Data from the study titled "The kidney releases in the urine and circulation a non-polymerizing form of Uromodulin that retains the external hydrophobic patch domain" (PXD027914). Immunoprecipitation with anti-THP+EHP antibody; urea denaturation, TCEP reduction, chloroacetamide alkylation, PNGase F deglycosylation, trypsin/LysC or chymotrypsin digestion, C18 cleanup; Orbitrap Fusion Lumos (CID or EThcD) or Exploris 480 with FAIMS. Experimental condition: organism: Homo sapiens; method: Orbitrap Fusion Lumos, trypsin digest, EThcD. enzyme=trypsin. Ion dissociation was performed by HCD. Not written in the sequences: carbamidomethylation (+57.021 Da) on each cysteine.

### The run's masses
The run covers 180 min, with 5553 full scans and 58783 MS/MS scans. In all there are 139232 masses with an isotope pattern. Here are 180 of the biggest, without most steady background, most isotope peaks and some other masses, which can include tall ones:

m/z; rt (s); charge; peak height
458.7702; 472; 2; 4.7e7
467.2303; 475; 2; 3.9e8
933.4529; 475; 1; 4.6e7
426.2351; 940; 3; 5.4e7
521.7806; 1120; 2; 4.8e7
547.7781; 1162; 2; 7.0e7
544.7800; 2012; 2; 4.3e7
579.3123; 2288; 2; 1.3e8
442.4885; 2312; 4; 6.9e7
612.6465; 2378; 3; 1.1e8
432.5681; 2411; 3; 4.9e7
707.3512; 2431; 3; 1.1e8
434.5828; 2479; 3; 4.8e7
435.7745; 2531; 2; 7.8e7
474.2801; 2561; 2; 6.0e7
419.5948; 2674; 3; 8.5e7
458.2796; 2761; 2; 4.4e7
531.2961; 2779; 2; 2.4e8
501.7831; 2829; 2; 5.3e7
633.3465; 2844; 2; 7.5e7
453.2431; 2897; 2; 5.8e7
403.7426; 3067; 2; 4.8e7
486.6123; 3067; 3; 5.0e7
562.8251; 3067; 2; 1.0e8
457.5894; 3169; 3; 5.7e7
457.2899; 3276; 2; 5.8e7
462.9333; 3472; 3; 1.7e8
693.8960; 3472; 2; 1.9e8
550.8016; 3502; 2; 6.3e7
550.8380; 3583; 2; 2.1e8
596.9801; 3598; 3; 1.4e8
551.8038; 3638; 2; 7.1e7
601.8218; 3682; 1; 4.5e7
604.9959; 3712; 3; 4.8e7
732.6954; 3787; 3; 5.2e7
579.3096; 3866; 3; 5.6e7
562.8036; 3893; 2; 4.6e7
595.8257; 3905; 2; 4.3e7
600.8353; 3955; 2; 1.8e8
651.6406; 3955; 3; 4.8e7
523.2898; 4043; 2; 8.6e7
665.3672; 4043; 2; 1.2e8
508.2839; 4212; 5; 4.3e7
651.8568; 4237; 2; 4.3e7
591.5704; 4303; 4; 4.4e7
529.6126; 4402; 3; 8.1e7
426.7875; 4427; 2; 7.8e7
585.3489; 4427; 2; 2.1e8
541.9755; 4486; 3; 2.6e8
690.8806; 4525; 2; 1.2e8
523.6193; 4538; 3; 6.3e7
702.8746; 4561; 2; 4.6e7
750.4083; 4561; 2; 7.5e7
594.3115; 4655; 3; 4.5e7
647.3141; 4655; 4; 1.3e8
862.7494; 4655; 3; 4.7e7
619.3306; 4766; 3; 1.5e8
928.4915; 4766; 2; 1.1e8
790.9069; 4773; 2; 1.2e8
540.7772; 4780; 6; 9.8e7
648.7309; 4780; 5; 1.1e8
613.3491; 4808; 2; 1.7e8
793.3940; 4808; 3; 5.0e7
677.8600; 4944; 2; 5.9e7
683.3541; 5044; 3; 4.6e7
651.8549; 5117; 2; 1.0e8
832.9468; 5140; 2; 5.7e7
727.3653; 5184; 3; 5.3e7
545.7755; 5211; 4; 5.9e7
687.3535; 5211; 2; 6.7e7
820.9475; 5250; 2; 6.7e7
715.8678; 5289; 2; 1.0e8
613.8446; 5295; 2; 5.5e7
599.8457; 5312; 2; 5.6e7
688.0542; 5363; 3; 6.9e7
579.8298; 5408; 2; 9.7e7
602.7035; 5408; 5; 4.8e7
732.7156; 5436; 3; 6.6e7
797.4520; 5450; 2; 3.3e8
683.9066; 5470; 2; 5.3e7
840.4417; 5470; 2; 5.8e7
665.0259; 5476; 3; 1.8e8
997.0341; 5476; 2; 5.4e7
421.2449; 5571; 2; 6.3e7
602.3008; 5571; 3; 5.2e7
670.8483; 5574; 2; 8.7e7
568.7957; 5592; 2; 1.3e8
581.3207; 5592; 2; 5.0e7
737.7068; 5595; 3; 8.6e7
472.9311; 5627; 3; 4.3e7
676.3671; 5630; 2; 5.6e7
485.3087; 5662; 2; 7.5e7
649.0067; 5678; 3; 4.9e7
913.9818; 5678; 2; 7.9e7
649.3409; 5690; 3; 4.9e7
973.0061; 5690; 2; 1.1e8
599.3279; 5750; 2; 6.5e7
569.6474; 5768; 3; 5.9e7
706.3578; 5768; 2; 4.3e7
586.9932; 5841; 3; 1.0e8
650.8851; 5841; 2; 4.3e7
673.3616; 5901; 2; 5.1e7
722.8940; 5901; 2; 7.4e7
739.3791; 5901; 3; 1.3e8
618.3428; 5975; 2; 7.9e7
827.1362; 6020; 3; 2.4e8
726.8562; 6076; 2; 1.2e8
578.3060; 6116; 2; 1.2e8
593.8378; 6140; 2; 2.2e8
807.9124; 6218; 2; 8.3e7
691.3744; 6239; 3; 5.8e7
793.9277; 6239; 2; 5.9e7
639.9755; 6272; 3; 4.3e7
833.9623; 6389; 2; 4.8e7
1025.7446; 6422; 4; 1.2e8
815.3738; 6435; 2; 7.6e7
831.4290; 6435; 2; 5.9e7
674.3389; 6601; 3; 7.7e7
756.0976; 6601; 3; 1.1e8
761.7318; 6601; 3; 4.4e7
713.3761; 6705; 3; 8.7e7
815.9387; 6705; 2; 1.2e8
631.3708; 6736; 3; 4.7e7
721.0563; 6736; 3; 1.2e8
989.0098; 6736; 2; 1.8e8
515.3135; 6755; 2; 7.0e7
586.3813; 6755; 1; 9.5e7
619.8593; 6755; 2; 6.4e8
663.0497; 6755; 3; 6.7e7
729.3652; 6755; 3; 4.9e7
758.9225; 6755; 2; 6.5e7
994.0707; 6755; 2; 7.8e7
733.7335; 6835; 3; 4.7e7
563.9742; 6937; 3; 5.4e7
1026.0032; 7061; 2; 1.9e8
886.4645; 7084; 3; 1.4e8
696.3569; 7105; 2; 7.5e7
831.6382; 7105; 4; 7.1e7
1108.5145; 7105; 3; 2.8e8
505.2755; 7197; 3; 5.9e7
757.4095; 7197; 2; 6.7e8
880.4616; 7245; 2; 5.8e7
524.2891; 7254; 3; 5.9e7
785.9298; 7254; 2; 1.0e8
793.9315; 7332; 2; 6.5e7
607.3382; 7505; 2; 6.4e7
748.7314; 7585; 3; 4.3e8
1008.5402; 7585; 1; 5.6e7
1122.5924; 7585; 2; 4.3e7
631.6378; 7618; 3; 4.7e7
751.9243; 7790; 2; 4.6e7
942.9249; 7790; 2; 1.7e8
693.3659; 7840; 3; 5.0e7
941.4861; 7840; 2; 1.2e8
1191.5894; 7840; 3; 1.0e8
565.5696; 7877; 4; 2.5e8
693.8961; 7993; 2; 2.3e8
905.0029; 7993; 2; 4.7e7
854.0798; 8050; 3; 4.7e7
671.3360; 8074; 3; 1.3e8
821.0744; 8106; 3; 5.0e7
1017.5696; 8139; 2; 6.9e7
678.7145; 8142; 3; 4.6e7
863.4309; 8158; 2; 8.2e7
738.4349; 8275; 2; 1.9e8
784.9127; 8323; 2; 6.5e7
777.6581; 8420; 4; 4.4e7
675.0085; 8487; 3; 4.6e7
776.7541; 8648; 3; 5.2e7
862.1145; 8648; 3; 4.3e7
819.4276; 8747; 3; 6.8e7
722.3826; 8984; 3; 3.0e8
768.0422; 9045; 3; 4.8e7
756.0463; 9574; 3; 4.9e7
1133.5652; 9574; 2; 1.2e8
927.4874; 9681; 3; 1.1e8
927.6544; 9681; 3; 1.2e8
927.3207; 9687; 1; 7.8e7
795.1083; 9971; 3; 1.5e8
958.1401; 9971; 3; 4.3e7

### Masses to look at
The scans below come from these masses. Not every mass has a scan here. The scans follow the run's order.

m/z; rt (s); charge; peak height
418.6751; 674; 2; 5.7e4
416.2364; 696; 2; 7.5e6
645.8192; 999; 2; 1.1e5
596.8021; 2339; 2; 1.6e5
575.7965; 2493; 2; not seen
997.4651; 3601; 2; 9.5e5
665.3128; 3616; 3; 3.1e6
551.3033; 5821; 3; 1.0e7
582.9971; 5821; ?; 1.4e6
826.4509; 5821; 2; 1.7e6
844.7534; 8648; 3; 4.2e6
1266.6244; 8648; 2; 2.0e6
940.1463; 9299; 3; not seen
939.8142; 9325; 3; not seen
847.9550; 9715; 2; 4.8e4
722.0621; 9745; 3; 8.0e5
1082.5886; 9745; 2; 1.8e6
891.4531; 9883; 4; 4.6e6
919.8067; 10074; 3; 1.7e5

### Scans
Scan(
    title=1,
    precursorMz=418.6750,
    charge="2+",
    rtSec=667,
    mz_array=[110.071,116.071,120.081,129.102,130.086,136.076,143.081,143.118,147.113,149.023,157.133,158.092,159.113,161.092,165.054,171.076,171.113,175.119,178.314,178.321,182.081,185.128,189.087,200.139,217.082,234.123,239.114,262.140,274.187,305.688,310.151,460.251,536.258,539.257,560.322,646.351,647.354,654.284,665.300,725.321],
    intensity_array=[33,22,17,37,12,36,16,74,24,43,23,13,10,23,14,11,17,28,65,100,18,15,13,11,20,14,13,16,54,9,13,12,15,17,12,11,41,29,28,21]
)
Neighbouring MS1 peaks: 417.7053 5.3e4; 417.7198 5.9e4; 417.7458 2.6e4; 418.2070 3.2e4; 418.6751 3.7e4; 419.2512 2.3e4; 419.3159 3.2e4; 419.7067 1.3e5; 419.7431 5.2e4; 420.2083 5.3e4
Peptide call: no reliable match

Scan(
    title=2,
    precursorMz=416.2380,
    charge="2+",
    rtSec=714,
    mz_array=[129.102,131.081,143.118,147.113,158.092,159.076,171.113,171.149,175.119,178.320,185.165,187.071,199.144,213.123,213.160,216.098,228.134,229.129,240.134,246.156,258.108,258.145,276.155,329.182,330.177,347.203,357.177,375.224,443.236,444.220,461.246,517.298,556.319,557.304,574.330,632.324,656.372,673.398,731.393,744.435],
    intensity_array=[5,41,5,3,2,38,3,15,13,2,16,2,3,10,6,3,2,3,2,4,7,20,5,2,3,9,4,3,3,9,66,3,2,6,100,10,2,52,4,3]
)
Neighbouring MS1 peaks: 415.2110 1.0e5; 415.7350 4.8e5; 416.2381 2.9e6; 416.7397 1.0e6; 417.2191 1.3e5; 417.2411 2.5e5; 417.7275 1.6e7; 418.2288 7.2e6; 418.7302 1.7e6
Peptide call: SAVLNTAR
Reliability: very strong, 99%
Fragment assignments:
m/z 131.081: a2
m/z 143.118: int(AV-28)
m/z 158.092: y1-17
m/z 159.076: b2
m/z 171.113: int(AV)
m/z 175.119: y1
m/z 185.165: int(VL-28)
m/z 213.160: int(VL)
m/z 216.098: int(NT)
m/z 228.134: int(LN)
m/z 229.129: y2-17
m/z 240.134: b3-18
m/z 246.156: y2
m/z 258.145: b3
m/z 329.182: int(LNT)
m/z 330.177: y3-17
m/z 347.203: y3
m/z 443.236: y4-18
m/z 444.220: y4-17
m/z 461.246: y4
m/z 556.319: y5-18
m/z 557.304: y5-17
m/z 574.330: y5
m/z 656.372: y6-17
m/z 673.398: y6
m/z 744.435: y7
Probable second peptide in the scan: VVDAAVEK (2+, m/z 415.74): y1 147.113, b2 199.144, y2 276.155, y3 375.224, y5 517.298, y6 632.324, y7 731.393

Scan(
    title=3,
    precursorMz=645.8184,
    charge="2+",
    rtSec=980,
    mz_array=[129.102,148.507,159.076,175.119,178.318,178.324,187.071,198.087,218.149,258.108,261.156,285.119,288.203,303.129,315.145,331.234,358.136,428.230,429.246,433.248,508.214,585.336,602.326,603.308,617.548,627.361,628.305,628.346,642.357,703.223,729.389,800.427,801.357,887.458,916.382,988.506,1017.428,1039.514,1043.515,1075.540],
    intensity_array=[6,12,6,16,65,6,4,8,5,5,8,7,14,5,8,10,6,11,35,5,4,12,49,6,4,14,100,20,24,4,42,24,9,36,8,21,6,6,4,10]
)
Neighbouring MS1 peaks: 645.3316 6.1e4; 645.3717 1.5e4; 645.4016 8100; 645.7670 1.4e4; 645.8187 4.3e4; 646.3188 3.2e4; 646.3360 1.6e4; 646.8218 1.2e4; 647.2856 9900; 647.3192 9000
Peptide call: GSASTSASGPEAIR
Reliability: moderate, 75%
Alternatives: GSASTSATGPDAIR (very weak, 20%)
The evidence is split between these peptides.
Fragment assignments for the leading candidate:
m/z 175.119: y1
m/z 198.087: b3-18
m/z 285.119: b4-18
m/z 288.203: y2
m/z 303.129: b4
m/z 585.336: y5
m/z 642.357: y6
m/z 729.389: y7
m/z 800.427: y8
m/z 887.458: y9
m/z 988.506: y10
m/z 1075.540: y11

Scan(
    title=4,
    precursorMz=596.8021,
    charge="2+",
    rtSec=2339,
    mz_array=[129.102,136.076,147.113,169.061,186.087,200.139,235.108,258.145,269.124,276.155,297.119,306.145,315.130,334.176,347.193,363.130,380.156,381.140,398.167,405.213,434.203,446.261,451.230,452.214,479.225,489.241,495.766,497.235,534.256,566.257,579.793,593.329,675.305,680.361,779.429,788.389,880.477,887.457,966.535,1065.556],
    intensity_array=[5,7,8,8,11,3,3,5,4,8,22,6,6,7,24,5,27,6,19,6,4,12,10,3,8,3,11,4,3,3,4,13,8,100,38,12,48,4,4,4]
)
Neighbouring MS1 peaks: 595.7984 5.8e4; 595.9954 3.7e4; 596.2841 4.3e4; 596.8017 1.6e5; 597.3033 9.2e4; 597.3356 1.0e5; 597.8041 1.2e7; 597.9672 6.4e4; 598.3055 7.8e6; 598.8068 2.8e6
Peptide call: AAYVLADANER
Reliability: strong, 90%
Fragment assignments:
m/z 136.076: Imm-Y
m/z 306.145: b3
m/z 405.213: b4
m/z 489.241: y4
m/z 675.305: y6
m/z 788.389: y7
m/z 887.457: y8

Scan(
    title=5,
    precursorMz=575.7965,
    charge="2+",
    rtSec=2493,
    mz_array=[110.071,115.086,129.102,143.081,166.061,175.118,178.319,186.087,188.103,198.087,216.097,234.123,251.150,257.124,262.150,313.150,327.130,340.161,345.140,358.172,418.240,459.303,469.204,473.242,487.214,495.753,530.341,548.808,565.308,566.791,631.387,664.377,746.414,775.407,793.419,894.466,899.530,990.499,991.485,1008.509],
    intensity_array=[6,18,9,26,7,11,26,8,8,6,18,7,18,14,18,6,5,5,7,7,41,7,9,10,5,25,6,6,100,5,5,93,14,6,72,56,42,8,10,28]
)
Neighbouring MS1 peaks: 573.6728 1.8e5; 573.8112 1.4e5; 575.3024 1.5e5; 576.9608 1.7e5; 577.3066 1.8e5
Peptide call: AANTEVFGVSR
Reliability: very strong, 99%
Fragment assignments:
m/z 115.086: a2
m/z 143.081: b2
m/z 175.118: y1
m/z 186.087: int(AN)
m/z 188.103: int(NT-28)
m/z 198.087: int(NT-18)
m/z 216.097: int(NT)
m/z 257.124: b3
m/z 262.150: y2
m/z 327.130: int(NTE-18)
m/z 340.161: b4-18
m/z 345.140: int(NTE)
m/z 358.172: b4
m/z 418.240: y4
m/z 469.204: b5-18
m/z 487.214: b5
m/z 495.753: y9-18^2+
m/z 565.308: y5
m/z 566.791: prec-18^2+
m/z 664.377: y6
m/z 775.407: y7-18
m/z 793.419: y7
m/z 894.466: y8
m/z 990.499: y9-18
m/z 991.485: y9-17
m/z 1008.509: y9

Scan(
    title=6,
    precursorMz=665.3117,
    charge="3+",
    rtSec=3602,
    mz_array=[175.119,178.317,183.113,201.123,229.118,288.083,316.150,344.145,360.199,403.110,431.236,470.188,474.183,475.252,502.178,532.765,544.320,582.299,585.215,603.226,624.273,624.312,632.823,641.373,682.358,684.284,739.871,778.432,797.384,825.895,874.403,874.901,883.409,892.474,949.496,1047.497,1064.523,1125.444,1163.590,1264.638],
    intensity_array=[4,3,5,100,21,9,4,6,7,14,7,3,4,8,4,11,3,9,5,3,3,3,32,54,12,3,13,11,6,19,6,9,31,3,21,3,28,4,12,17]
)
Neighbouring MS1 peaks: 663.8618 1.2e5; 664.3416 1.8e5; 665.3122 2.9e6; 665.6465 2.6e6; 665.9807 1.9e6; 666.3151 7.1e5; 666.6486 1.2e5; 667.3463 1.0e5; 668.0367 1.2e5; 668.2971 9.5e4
Peptide call: DLDGDDVTVDGNHPLAGQR
Reliability: strong, 90%
Alternatives: DIDGDDVTVDGNHPLAGQR (very weak, 10%)
Mass alone cannot separate the I and L versions.
Fragment assignments for the leading candidate:
m/z 175.119: y1
m/z 201.123: a2
m/z 229.118: b2
m/z 288.083: int(DGD)
m/z 316.150: a3
m/z 344.145: b3
m/z 360.199: y3
m/z 403.110: int(DGDD)
m/z 431.236: y4
m/z 475.252: y9^2+
m/z 532.765: y10^2+
m/z 544.320: y5
m/z 582.299: y11^2+
m/z 624.312: y12-17^2+
m/z 632.823: y12^2+
m/z 641.373: y6
m/z 682.358: y13^2+
m/z 739.871: y14^2+
m/z 778.432: y7
m/z 797.384: y15^2+
m/z 825.895: y16^2+
m/z 874.403: y17-18^2+
m/z 874.901: y17-17^2+
m/z 883.409: y17^2+
m/z 892.474: y8
m/z 949.496: y9
m/z 1047.497: y10-17
m/z 1064.523: y10
m/z 1163.590: y11
m/z 1264.638: y12

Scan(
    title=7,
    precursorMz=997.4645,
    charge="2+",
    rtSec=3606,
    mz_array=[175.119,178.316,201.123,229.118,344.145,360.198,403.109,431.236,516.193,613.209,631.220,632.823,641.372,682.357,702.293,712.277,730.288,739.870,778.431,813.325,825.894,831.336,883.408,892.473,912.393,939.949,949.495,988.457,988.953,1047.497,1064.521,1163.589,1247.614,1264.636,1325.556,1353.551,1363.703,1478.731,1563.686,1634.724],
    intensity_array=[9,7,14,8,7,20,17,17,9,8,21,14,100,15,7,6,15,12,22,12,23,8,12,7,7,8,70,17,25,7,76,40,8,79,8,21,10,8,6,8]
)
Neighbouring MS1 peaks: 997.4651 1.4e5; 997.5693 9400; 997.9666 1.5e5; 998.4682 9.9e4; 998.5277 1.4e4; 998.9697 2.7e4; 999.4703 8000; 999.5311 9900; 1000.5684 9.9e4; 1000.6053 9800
The same neutral mass as scan 6, at another charge and at about the same time. Shared peaks include scan 6's y10, y11, y12, y12^2+, y13^2+, y14^2+, y16^2+ and y17^2+.
Peptide call: DLDGDDVTVDGNHPLAGQR
Reliability: strong, 90%
Alternatives: DIDGDDVTVDGNHPLAGQR (very weak, 10%)
Mass alone cannot separate the I and L versions.
Fragment assignments for the leading candidate:
m/z 175.119: y1
m/z 201.123: a2
m/z 229.118: b2
m/z 344.145: b3
m/z 360.198: y3
m/z 403.109: int(DGDD)
m/z 431.236: y4
m/z 516.193: b5
m/z 613.209: b6-18
m/z 631.220: b6
m/z 632.823: y12^2+
m/z 641.372: y6
m/z 682.357: y13^2+
m/z 702.293: a7
m/z 712.277: b7-18
m/z 730.288: b7
m/z 739.870: y14^2+
m/z 778.431: y7
m/z 813.325: b8-18
m/z 825.894: y16^2+
m/z 831.336: b8
m/z 883.408: y17^2+
m/z 892.473: y8
m/z 912.393: b9-18
m/z 939.949: y18^2+
m/z 949.495: y9
m/z 988.457: prec-18^2+
m/z 988.953: prec-17^2+
m/z 1047.497: y10-17
m/z 1064.521: y10
m/z 1163.589: y11
m/z 1247.614: y12-17
m/z 1264.636: y12
m/z 1325.556: a13
m/z 1353.551: b13
m/z 1363.703: y13
m/z 1478.731: y14
m/z 1563.686: b15
m/z 1634.724: b16

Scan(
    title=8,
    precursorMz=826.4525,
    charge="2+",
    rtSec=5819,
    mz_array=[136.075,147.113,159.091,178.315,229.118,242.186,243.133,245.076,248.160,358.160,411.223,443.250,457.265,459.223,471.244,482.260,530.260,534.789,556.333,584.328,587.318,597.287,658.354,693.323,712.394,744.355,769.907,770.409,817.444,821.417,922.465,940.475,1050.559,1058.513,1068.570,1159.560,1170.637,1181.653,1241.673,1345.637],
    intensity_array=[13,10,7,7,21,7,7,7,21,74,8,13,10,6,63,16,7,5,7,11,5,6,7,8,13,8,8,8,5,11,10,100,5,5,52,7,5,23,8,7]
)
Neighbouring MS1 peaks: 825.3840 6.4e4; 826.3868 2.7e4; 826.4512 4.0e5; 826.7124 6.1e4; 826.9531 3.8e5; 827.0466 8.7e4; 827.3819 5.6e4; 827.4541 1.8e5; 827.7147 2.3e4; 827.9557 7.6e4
Peptide call: IDELIKPVFDAYTK
Reliability: very strong, 99%
Fragment assignments:
m/z 136.075: Imm-Y
m/z 147.113: y1
m/z 229.118: b2
m/z 242.186: int(IK)
m/z 243.133: int(EL)
m/z 245.076: int(DE)
m/z 248.160: y2
m/z 358.160: b3
m/z 411.223: y3
m/z 443.250: a4
m/z 459.223: int(PVFD)
m/z 471.244: b4
m/z 482.260: y4
m/z 530.260: int(PVFDA)
m/z 534.789: y9^2+
m/z 556.333: a5
m/z 584.328: b5
m/z 597.287: y5
m/z 693.323: int(PVFDAY)
m/z 712.394: y12^2+
m/z 744.355: y6
m/z 769.907: y13^2+
m/z 770.409: y13^2+ 13C
m/z 817.444: prec-18^2+
m/z 922.465: y8-18
m/z 940.475: y8
m/z 1050.559: y9-18
m/z 1068.570: y9
m/z 1170.637: b10
m/z 1181.653: y10
m/z 1241.673: b11

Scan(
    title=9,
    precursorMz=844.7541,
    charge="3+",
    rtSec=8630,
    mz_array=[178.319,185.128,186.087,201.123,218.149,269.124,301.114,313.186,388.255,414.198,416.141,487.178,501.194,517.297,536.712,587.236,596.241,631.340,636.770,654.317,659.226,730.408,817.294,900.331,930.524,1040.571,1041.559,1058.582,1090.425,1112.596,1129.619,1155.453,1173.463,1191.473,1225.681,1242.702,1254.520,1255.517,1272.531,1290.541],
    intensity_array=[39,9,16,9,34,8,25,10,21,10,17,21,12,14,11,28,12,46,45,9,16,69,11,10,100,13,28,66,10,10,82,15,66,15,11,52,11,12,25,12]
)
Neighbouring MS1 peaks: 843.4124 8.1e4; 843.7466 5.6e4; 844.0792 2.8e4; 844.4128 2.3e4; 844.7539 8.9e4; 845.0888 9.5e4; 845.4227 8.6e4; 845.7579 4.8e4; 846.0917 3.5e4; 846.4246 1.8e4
Peptide call: ANDDAGDGTTTATVLAQSIVNEGLKA
Reliability: very strong, 99%
Fragment assignments:
m/z 185.128: int(LA)
m/z 186.087: b2
m/z 201.123: y2-17
m/z 218.149: y2
m/z 301.114: b3
m/z 313.186: int(LAQ)
m/z 388.255: y4
m/z 414.198: int(NEGL)
m/z 416.141: b4
m/z 487.178: b5
m/z 517.297: y5
m/z 631.340: y6
m/z 659.226: b7
m/z 730.408: y7
m/z 817.294: b9
m/z 900.331: b10-18
m/z 930.524: y9
m/z 1040.571: y10-18
m/z 1041.559: y10-17
m/z 1058.582: y10
m/z 1090.425: b12
m/z 1112.596: y11-17
m/z 1129.619: y11
m/z 1173.463: b13-18
m/z 1191.473: b13
m/z 1225.681: y12-17
m/z 1242.702: y12
m/z 1272.531: b14-18
m/z 1290.541: b14

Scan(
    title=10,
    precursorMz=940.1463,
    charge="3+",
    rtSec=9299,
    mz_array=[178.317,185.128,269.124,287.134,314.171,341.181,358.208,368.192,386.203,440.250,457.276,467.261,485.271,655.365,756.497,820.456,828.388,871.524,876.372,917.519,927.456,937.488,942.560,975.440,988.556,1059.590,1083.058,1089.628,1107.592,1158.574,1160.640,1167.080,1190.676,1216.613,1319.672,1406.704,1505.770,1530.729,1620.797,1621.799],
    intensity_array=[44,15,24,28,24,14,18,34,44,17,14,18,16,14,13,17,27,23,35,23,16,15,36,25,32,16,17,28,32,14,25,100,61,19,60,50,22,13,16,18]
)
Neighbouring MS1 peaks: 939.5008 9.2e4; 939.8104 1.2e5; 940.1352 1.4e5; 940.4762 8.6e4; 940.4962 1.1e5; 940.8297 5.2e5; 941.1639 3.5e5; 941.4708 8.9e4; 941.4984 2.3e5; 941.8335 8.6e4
Peptide call: GGTAVVPGLATSWDVSPDGLTYTFHLR as its M+1 isotope
Reliability: strong, 90%
Fragment assignments:
m/z 185.128: int(LA)
m/z 269.124: b4-18
m/z 287.134: b4
m/z 358.208: a5
m/z 368.192: b5-18
m/z 386.203: b5
m/z 440.250: int(PGLAT)
m/z 457.276: a6
m/z 467.261: b6-18
m/z 485.271: b6
m/z 655.365: y5-18
m/z 937.488: y7
m/z 1107.592: y9
m/z 1158.574: y21-17^2+
m/z 1167.080: y21^2+
m/z 1216.613: y22^2+
m/z 1319.672: y11
m/z 1406.704: y12
m/z 1505.770: y13
m/z 1620.797: y14
m/z 1621.799: y14 13C

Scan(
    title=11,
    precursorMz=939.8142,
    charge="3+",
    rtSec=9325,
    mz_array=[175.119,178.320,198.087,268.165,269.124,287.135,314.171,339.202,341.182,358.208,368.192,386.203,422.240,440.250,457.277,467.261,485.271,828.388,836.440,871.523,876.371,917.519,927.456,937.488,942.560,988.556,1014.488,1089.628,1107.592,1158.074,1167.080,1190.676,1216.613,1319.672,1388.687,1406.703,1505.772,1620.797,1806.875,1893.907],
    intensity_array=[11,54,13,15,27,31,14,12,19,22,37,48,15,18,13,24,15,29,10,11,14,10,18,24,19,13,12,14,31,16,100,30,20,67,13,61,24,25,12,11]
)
Peptide call: GGTAVVPGLATSWDVSPDGLTYTFHLR
Reliability: very strong, 99%
Fragment assignments:
m/z 175.119: y1
m/z 198.087: b3-18
m/z 268.165: int(PGL)
m/z 269.124: b4-18
m/z 287.135: b4
m/z 339.202: int(PGLA)
m/z 358.208: a5
m/z 368.192: b5-18
m/z 386.203: b5
m/z 440.250: int(PGLAT)
m/z 457.277: a6
m/z 467.261: b6-18
m/z 485.271: b6
m/z 836.440: y6
m/z 937.488: y7
m/z 1107.592: y9
m/z 1158.074: y21-18^2+
m/z 1167.080: y21^2+
m/z 1216.613: y22^2+
m/z 1319.672: y11
m/z 1388.687: y12-18
m/z 1406.703: y12
m/z 1505.772: y13
m/z 1620.797: y14
m/z 1806.875: y15
m/z 1893.907: y16

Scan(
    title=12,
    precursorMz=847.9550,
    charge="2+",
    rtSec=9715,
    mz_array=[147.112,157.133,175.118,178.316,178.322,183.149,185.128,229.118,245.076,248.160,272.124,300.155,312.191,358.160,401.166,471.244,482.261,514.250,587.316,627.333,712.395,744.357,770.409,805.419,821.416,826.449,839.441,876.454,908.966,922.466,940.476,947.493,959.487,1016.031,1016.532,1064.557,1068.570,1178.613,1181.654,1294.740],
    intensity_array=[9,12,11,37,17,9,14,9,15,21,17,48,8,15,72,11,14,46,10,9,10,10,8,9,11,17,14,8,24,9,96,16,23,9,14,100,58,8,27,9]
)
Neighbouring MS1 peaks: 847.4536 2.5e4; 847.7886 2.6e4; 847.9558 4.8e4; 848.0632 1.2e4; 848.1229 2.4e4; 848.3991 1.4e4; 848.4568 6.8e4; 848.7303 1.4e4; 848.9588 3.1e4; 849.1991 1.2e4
Compared with scan 8, the neutral mass is about 43.01 Da heavier. The peaks in common include scan 8's y1, y2, y4, y6, y8, y9, y10 and y12^2+. Shifted by that mass: that scan's b2 to 272.124, b3 to 401.166, b4 to 514.250, b5 to 627.333.
Peptide call: [Carbamyl]-IDELIKPVFDAYTK
Reliability: strong, 90%
Fragment assignments:
m/z 147.112: y1
m/z 245.076: int(DE)
m/z 248.160: y2
m/z 272.124: b2
m/z 358.160: int(DEL)
m/z 401.166: b3
m/z 471.244: int(DELI)
m/z 482.261: y4
m/z 514.250: b4
m/z 627.333: b5
m/z 712.395: y12^2+
m/z 744.357: y6
m/z 839.441: prec-17^2+
m/z 922.466: y8-18
m/z 940.476: y8
m/z 1068.570: y9
m/z 1181.654: y10
m/z 1294.740: y11

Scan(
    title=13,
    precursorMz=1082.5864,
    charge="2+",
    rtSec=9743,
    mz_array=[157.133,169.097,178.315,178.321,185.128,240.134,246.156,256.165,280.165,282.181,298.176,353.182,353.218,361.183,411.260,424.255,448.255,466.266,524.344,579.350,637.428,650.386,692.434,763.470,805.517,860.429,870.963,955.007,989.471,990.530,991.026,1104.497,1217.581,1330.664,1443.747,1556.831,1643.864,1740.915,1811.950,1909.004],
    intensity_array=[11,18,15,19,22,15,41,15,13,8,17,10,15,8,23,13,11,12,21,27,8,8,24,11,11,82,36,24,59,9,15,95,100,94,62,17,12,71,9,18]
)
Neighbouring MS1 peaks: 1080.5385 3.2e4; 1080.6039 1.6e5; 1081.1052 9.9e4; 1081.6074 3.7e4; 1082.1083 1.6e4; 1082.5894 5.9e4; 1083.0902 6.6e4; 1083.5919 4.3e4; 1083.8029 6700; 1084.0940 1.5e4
Peptide call: ALAPAPSLLLLDEPMSALDAR
Reliability: very strong, 99%
Fragment assignments:
m/z 157.133: a2
m/z 169.097: int(AP)
m/z 185.128: b2
m/z 240.134: int(APA)
m/z 246.156: y2
m/z 256.165: b3
m/z 280.165: int(PSL-18)
m/z 282.181: int(LAP)
m/z 298.176: int(PSL)
m/z 353.182: int(PAPS)
m/z 353.218: b4
m/z 361.183: y3
m/z 411.260: int(PSLL)
m/z 424.255: b5
m/z 466.266: int(PAPSL)
m/z 524.344: int(PSLLL)
m/z 579.350: int(PAPSLL)
m/z 637.428: int(PSLLLL)
m/z 860.429: y8
m/z 870.963: y16^2+
m/z 955.007: y18^2+
m/z 989.471: y9
m/z 990.530: y19^2+
m/z 991.026: y19^2+ 13C
m/z 1104.497: y10
m/z 1217.581: y11
m/z 1330.664: y12
m/z 1443.747: y13
m/z 1556.831: y14
m/z 1643.864: y15
m/z 1740.915: y16
m/z 1811.950: y17
m/z 1909.004: y18

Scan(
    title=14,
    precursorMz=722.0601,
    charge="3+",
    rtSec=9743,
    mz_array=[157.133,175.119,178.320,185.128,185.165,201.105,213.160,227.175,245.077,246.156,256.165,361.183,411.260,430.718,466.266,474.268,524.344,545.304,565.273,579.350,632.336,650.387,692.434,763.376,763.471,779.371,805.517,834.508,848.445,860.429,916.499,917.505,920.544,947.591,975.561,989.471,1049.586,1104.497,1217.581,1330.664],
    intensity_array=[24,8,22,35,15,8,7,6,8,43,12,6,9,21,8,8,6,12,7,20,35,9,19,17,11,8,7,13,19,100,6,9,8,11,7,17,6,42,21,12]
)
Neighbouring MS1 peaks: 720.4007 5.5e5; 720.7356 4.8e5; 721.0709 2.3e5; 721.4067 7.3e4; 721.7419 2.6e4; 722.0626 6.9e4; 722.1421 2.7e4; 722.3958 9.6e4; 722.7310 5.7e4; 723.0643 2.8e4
Same neutral mass as scan 13, at another charge and at about the same time. Recurring here: that scan's b3, y2, y3, y8, y9, y10, y11 and y12.
Peptide call: ALAPAPSLLLLDEPMSALDAR
Reliability: very strong, 99%
Fragment assignments:
m/z 157.133: a2
m/z 175.119: y1
m/z 185.128: b2
m/z 227.175: int(LL)
m/z 245.077: int(DE)
m/z 246.156: y2
m/z 256.165: b3
m/z 361.183: y3
m/z 411.260: int(PSLL)
m/z 430.718: y8^2+
m/z 466.266: int(PAPSL)
m/z 474.268: y4
m/z 524.344: int(PSLLL)
m/z 545.304: y5
m/z 579.350: int(PAPSLL)
m/z 632.336: y6
m/z 763.376: y7
m/z 834.508: b9
m/z 860.429: y8
m/z 947.591: b10
m/z 989.471: y9
m/z 1104.497: y10
m/z 1217.581: y11
m/z 1330.664: y12

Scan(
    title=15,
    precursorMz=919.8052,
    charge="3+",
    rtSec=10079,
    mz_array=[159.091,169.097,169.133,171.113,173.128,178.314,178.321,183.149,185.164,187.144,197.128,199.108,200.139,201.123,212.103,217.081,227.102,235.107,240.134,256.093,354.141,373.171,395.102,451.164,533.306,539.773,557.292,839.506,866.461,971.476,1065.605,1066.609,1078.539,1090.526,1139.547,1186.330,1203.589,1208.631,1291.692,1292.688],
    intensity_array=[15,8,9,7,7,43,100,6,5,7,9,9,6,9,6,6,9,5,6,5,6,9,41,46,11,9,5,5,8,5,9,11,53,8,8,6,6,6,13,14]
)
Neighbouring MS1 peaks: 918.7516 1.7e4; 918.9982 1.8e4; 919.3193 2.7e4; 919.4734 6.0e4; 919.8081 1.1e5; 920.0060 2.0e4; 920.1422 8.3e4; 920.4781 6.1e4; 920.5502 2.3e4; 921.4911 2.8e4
Peptide call: DTGVLAFMSSVLGSVTIPDGSDLALYK as its M+1 isotope
Reliability: weak, 60%
Alternatives: none of these (weak, 40%)
Fragment assignments:
m/z 217.081: b2
m/z 256.093: b3-18
m/z 373.171: b4
m/z 539.773: y10^2+
m/z 557.292: b6
m/z 866.461: y8
m/z 1078.539: y10
m/z 1090.526: b11-18

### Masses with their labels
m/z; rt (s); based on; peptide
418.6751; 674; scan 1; unknown
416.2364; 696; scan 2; SAVLNTAR
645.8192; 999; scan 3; GSASTSASGPEAIR (uncertain)
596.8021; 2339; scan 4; AAYVLADANER
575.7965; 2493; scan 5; AANTEVFGVSR
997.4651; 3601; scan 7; DLDGDDVTVDGNHPLAGQR
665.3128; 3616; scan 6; DLDGDDVTVDGNHPLAGQR
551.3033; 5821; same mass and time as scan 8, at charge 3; IDELIKPVFDAYTK
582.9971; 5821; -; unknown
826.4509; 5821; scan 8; IDELIKPVFDAYTK
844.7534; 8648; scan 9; ANDDAGDGTTTATVLAQSIVNEGLKA
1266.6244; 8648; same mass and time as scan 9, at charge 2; ANDDAGDGTTTATVLAQSIVNEGLKA
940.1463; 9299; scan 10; GGTAVVPGLATSWDVSPDGLTYTFHLR as its M+1 isotope
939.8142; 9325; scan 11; GGTAVVPGLATSWDVSPDGLTYTFHLR
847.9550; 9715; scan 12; [Carbamyl]-IDELIKPVFDAYTK
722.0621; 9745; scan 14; ALAPAPSLLLLDEPMSALDAR
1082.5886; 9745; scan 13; ALAPAPSLLLLDEPMSALDAR
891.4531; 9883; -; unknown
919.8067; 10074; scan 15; DTGVLAFMSSVLGSVTIPDGSDLALYK as its M+1 isotope (uncertain)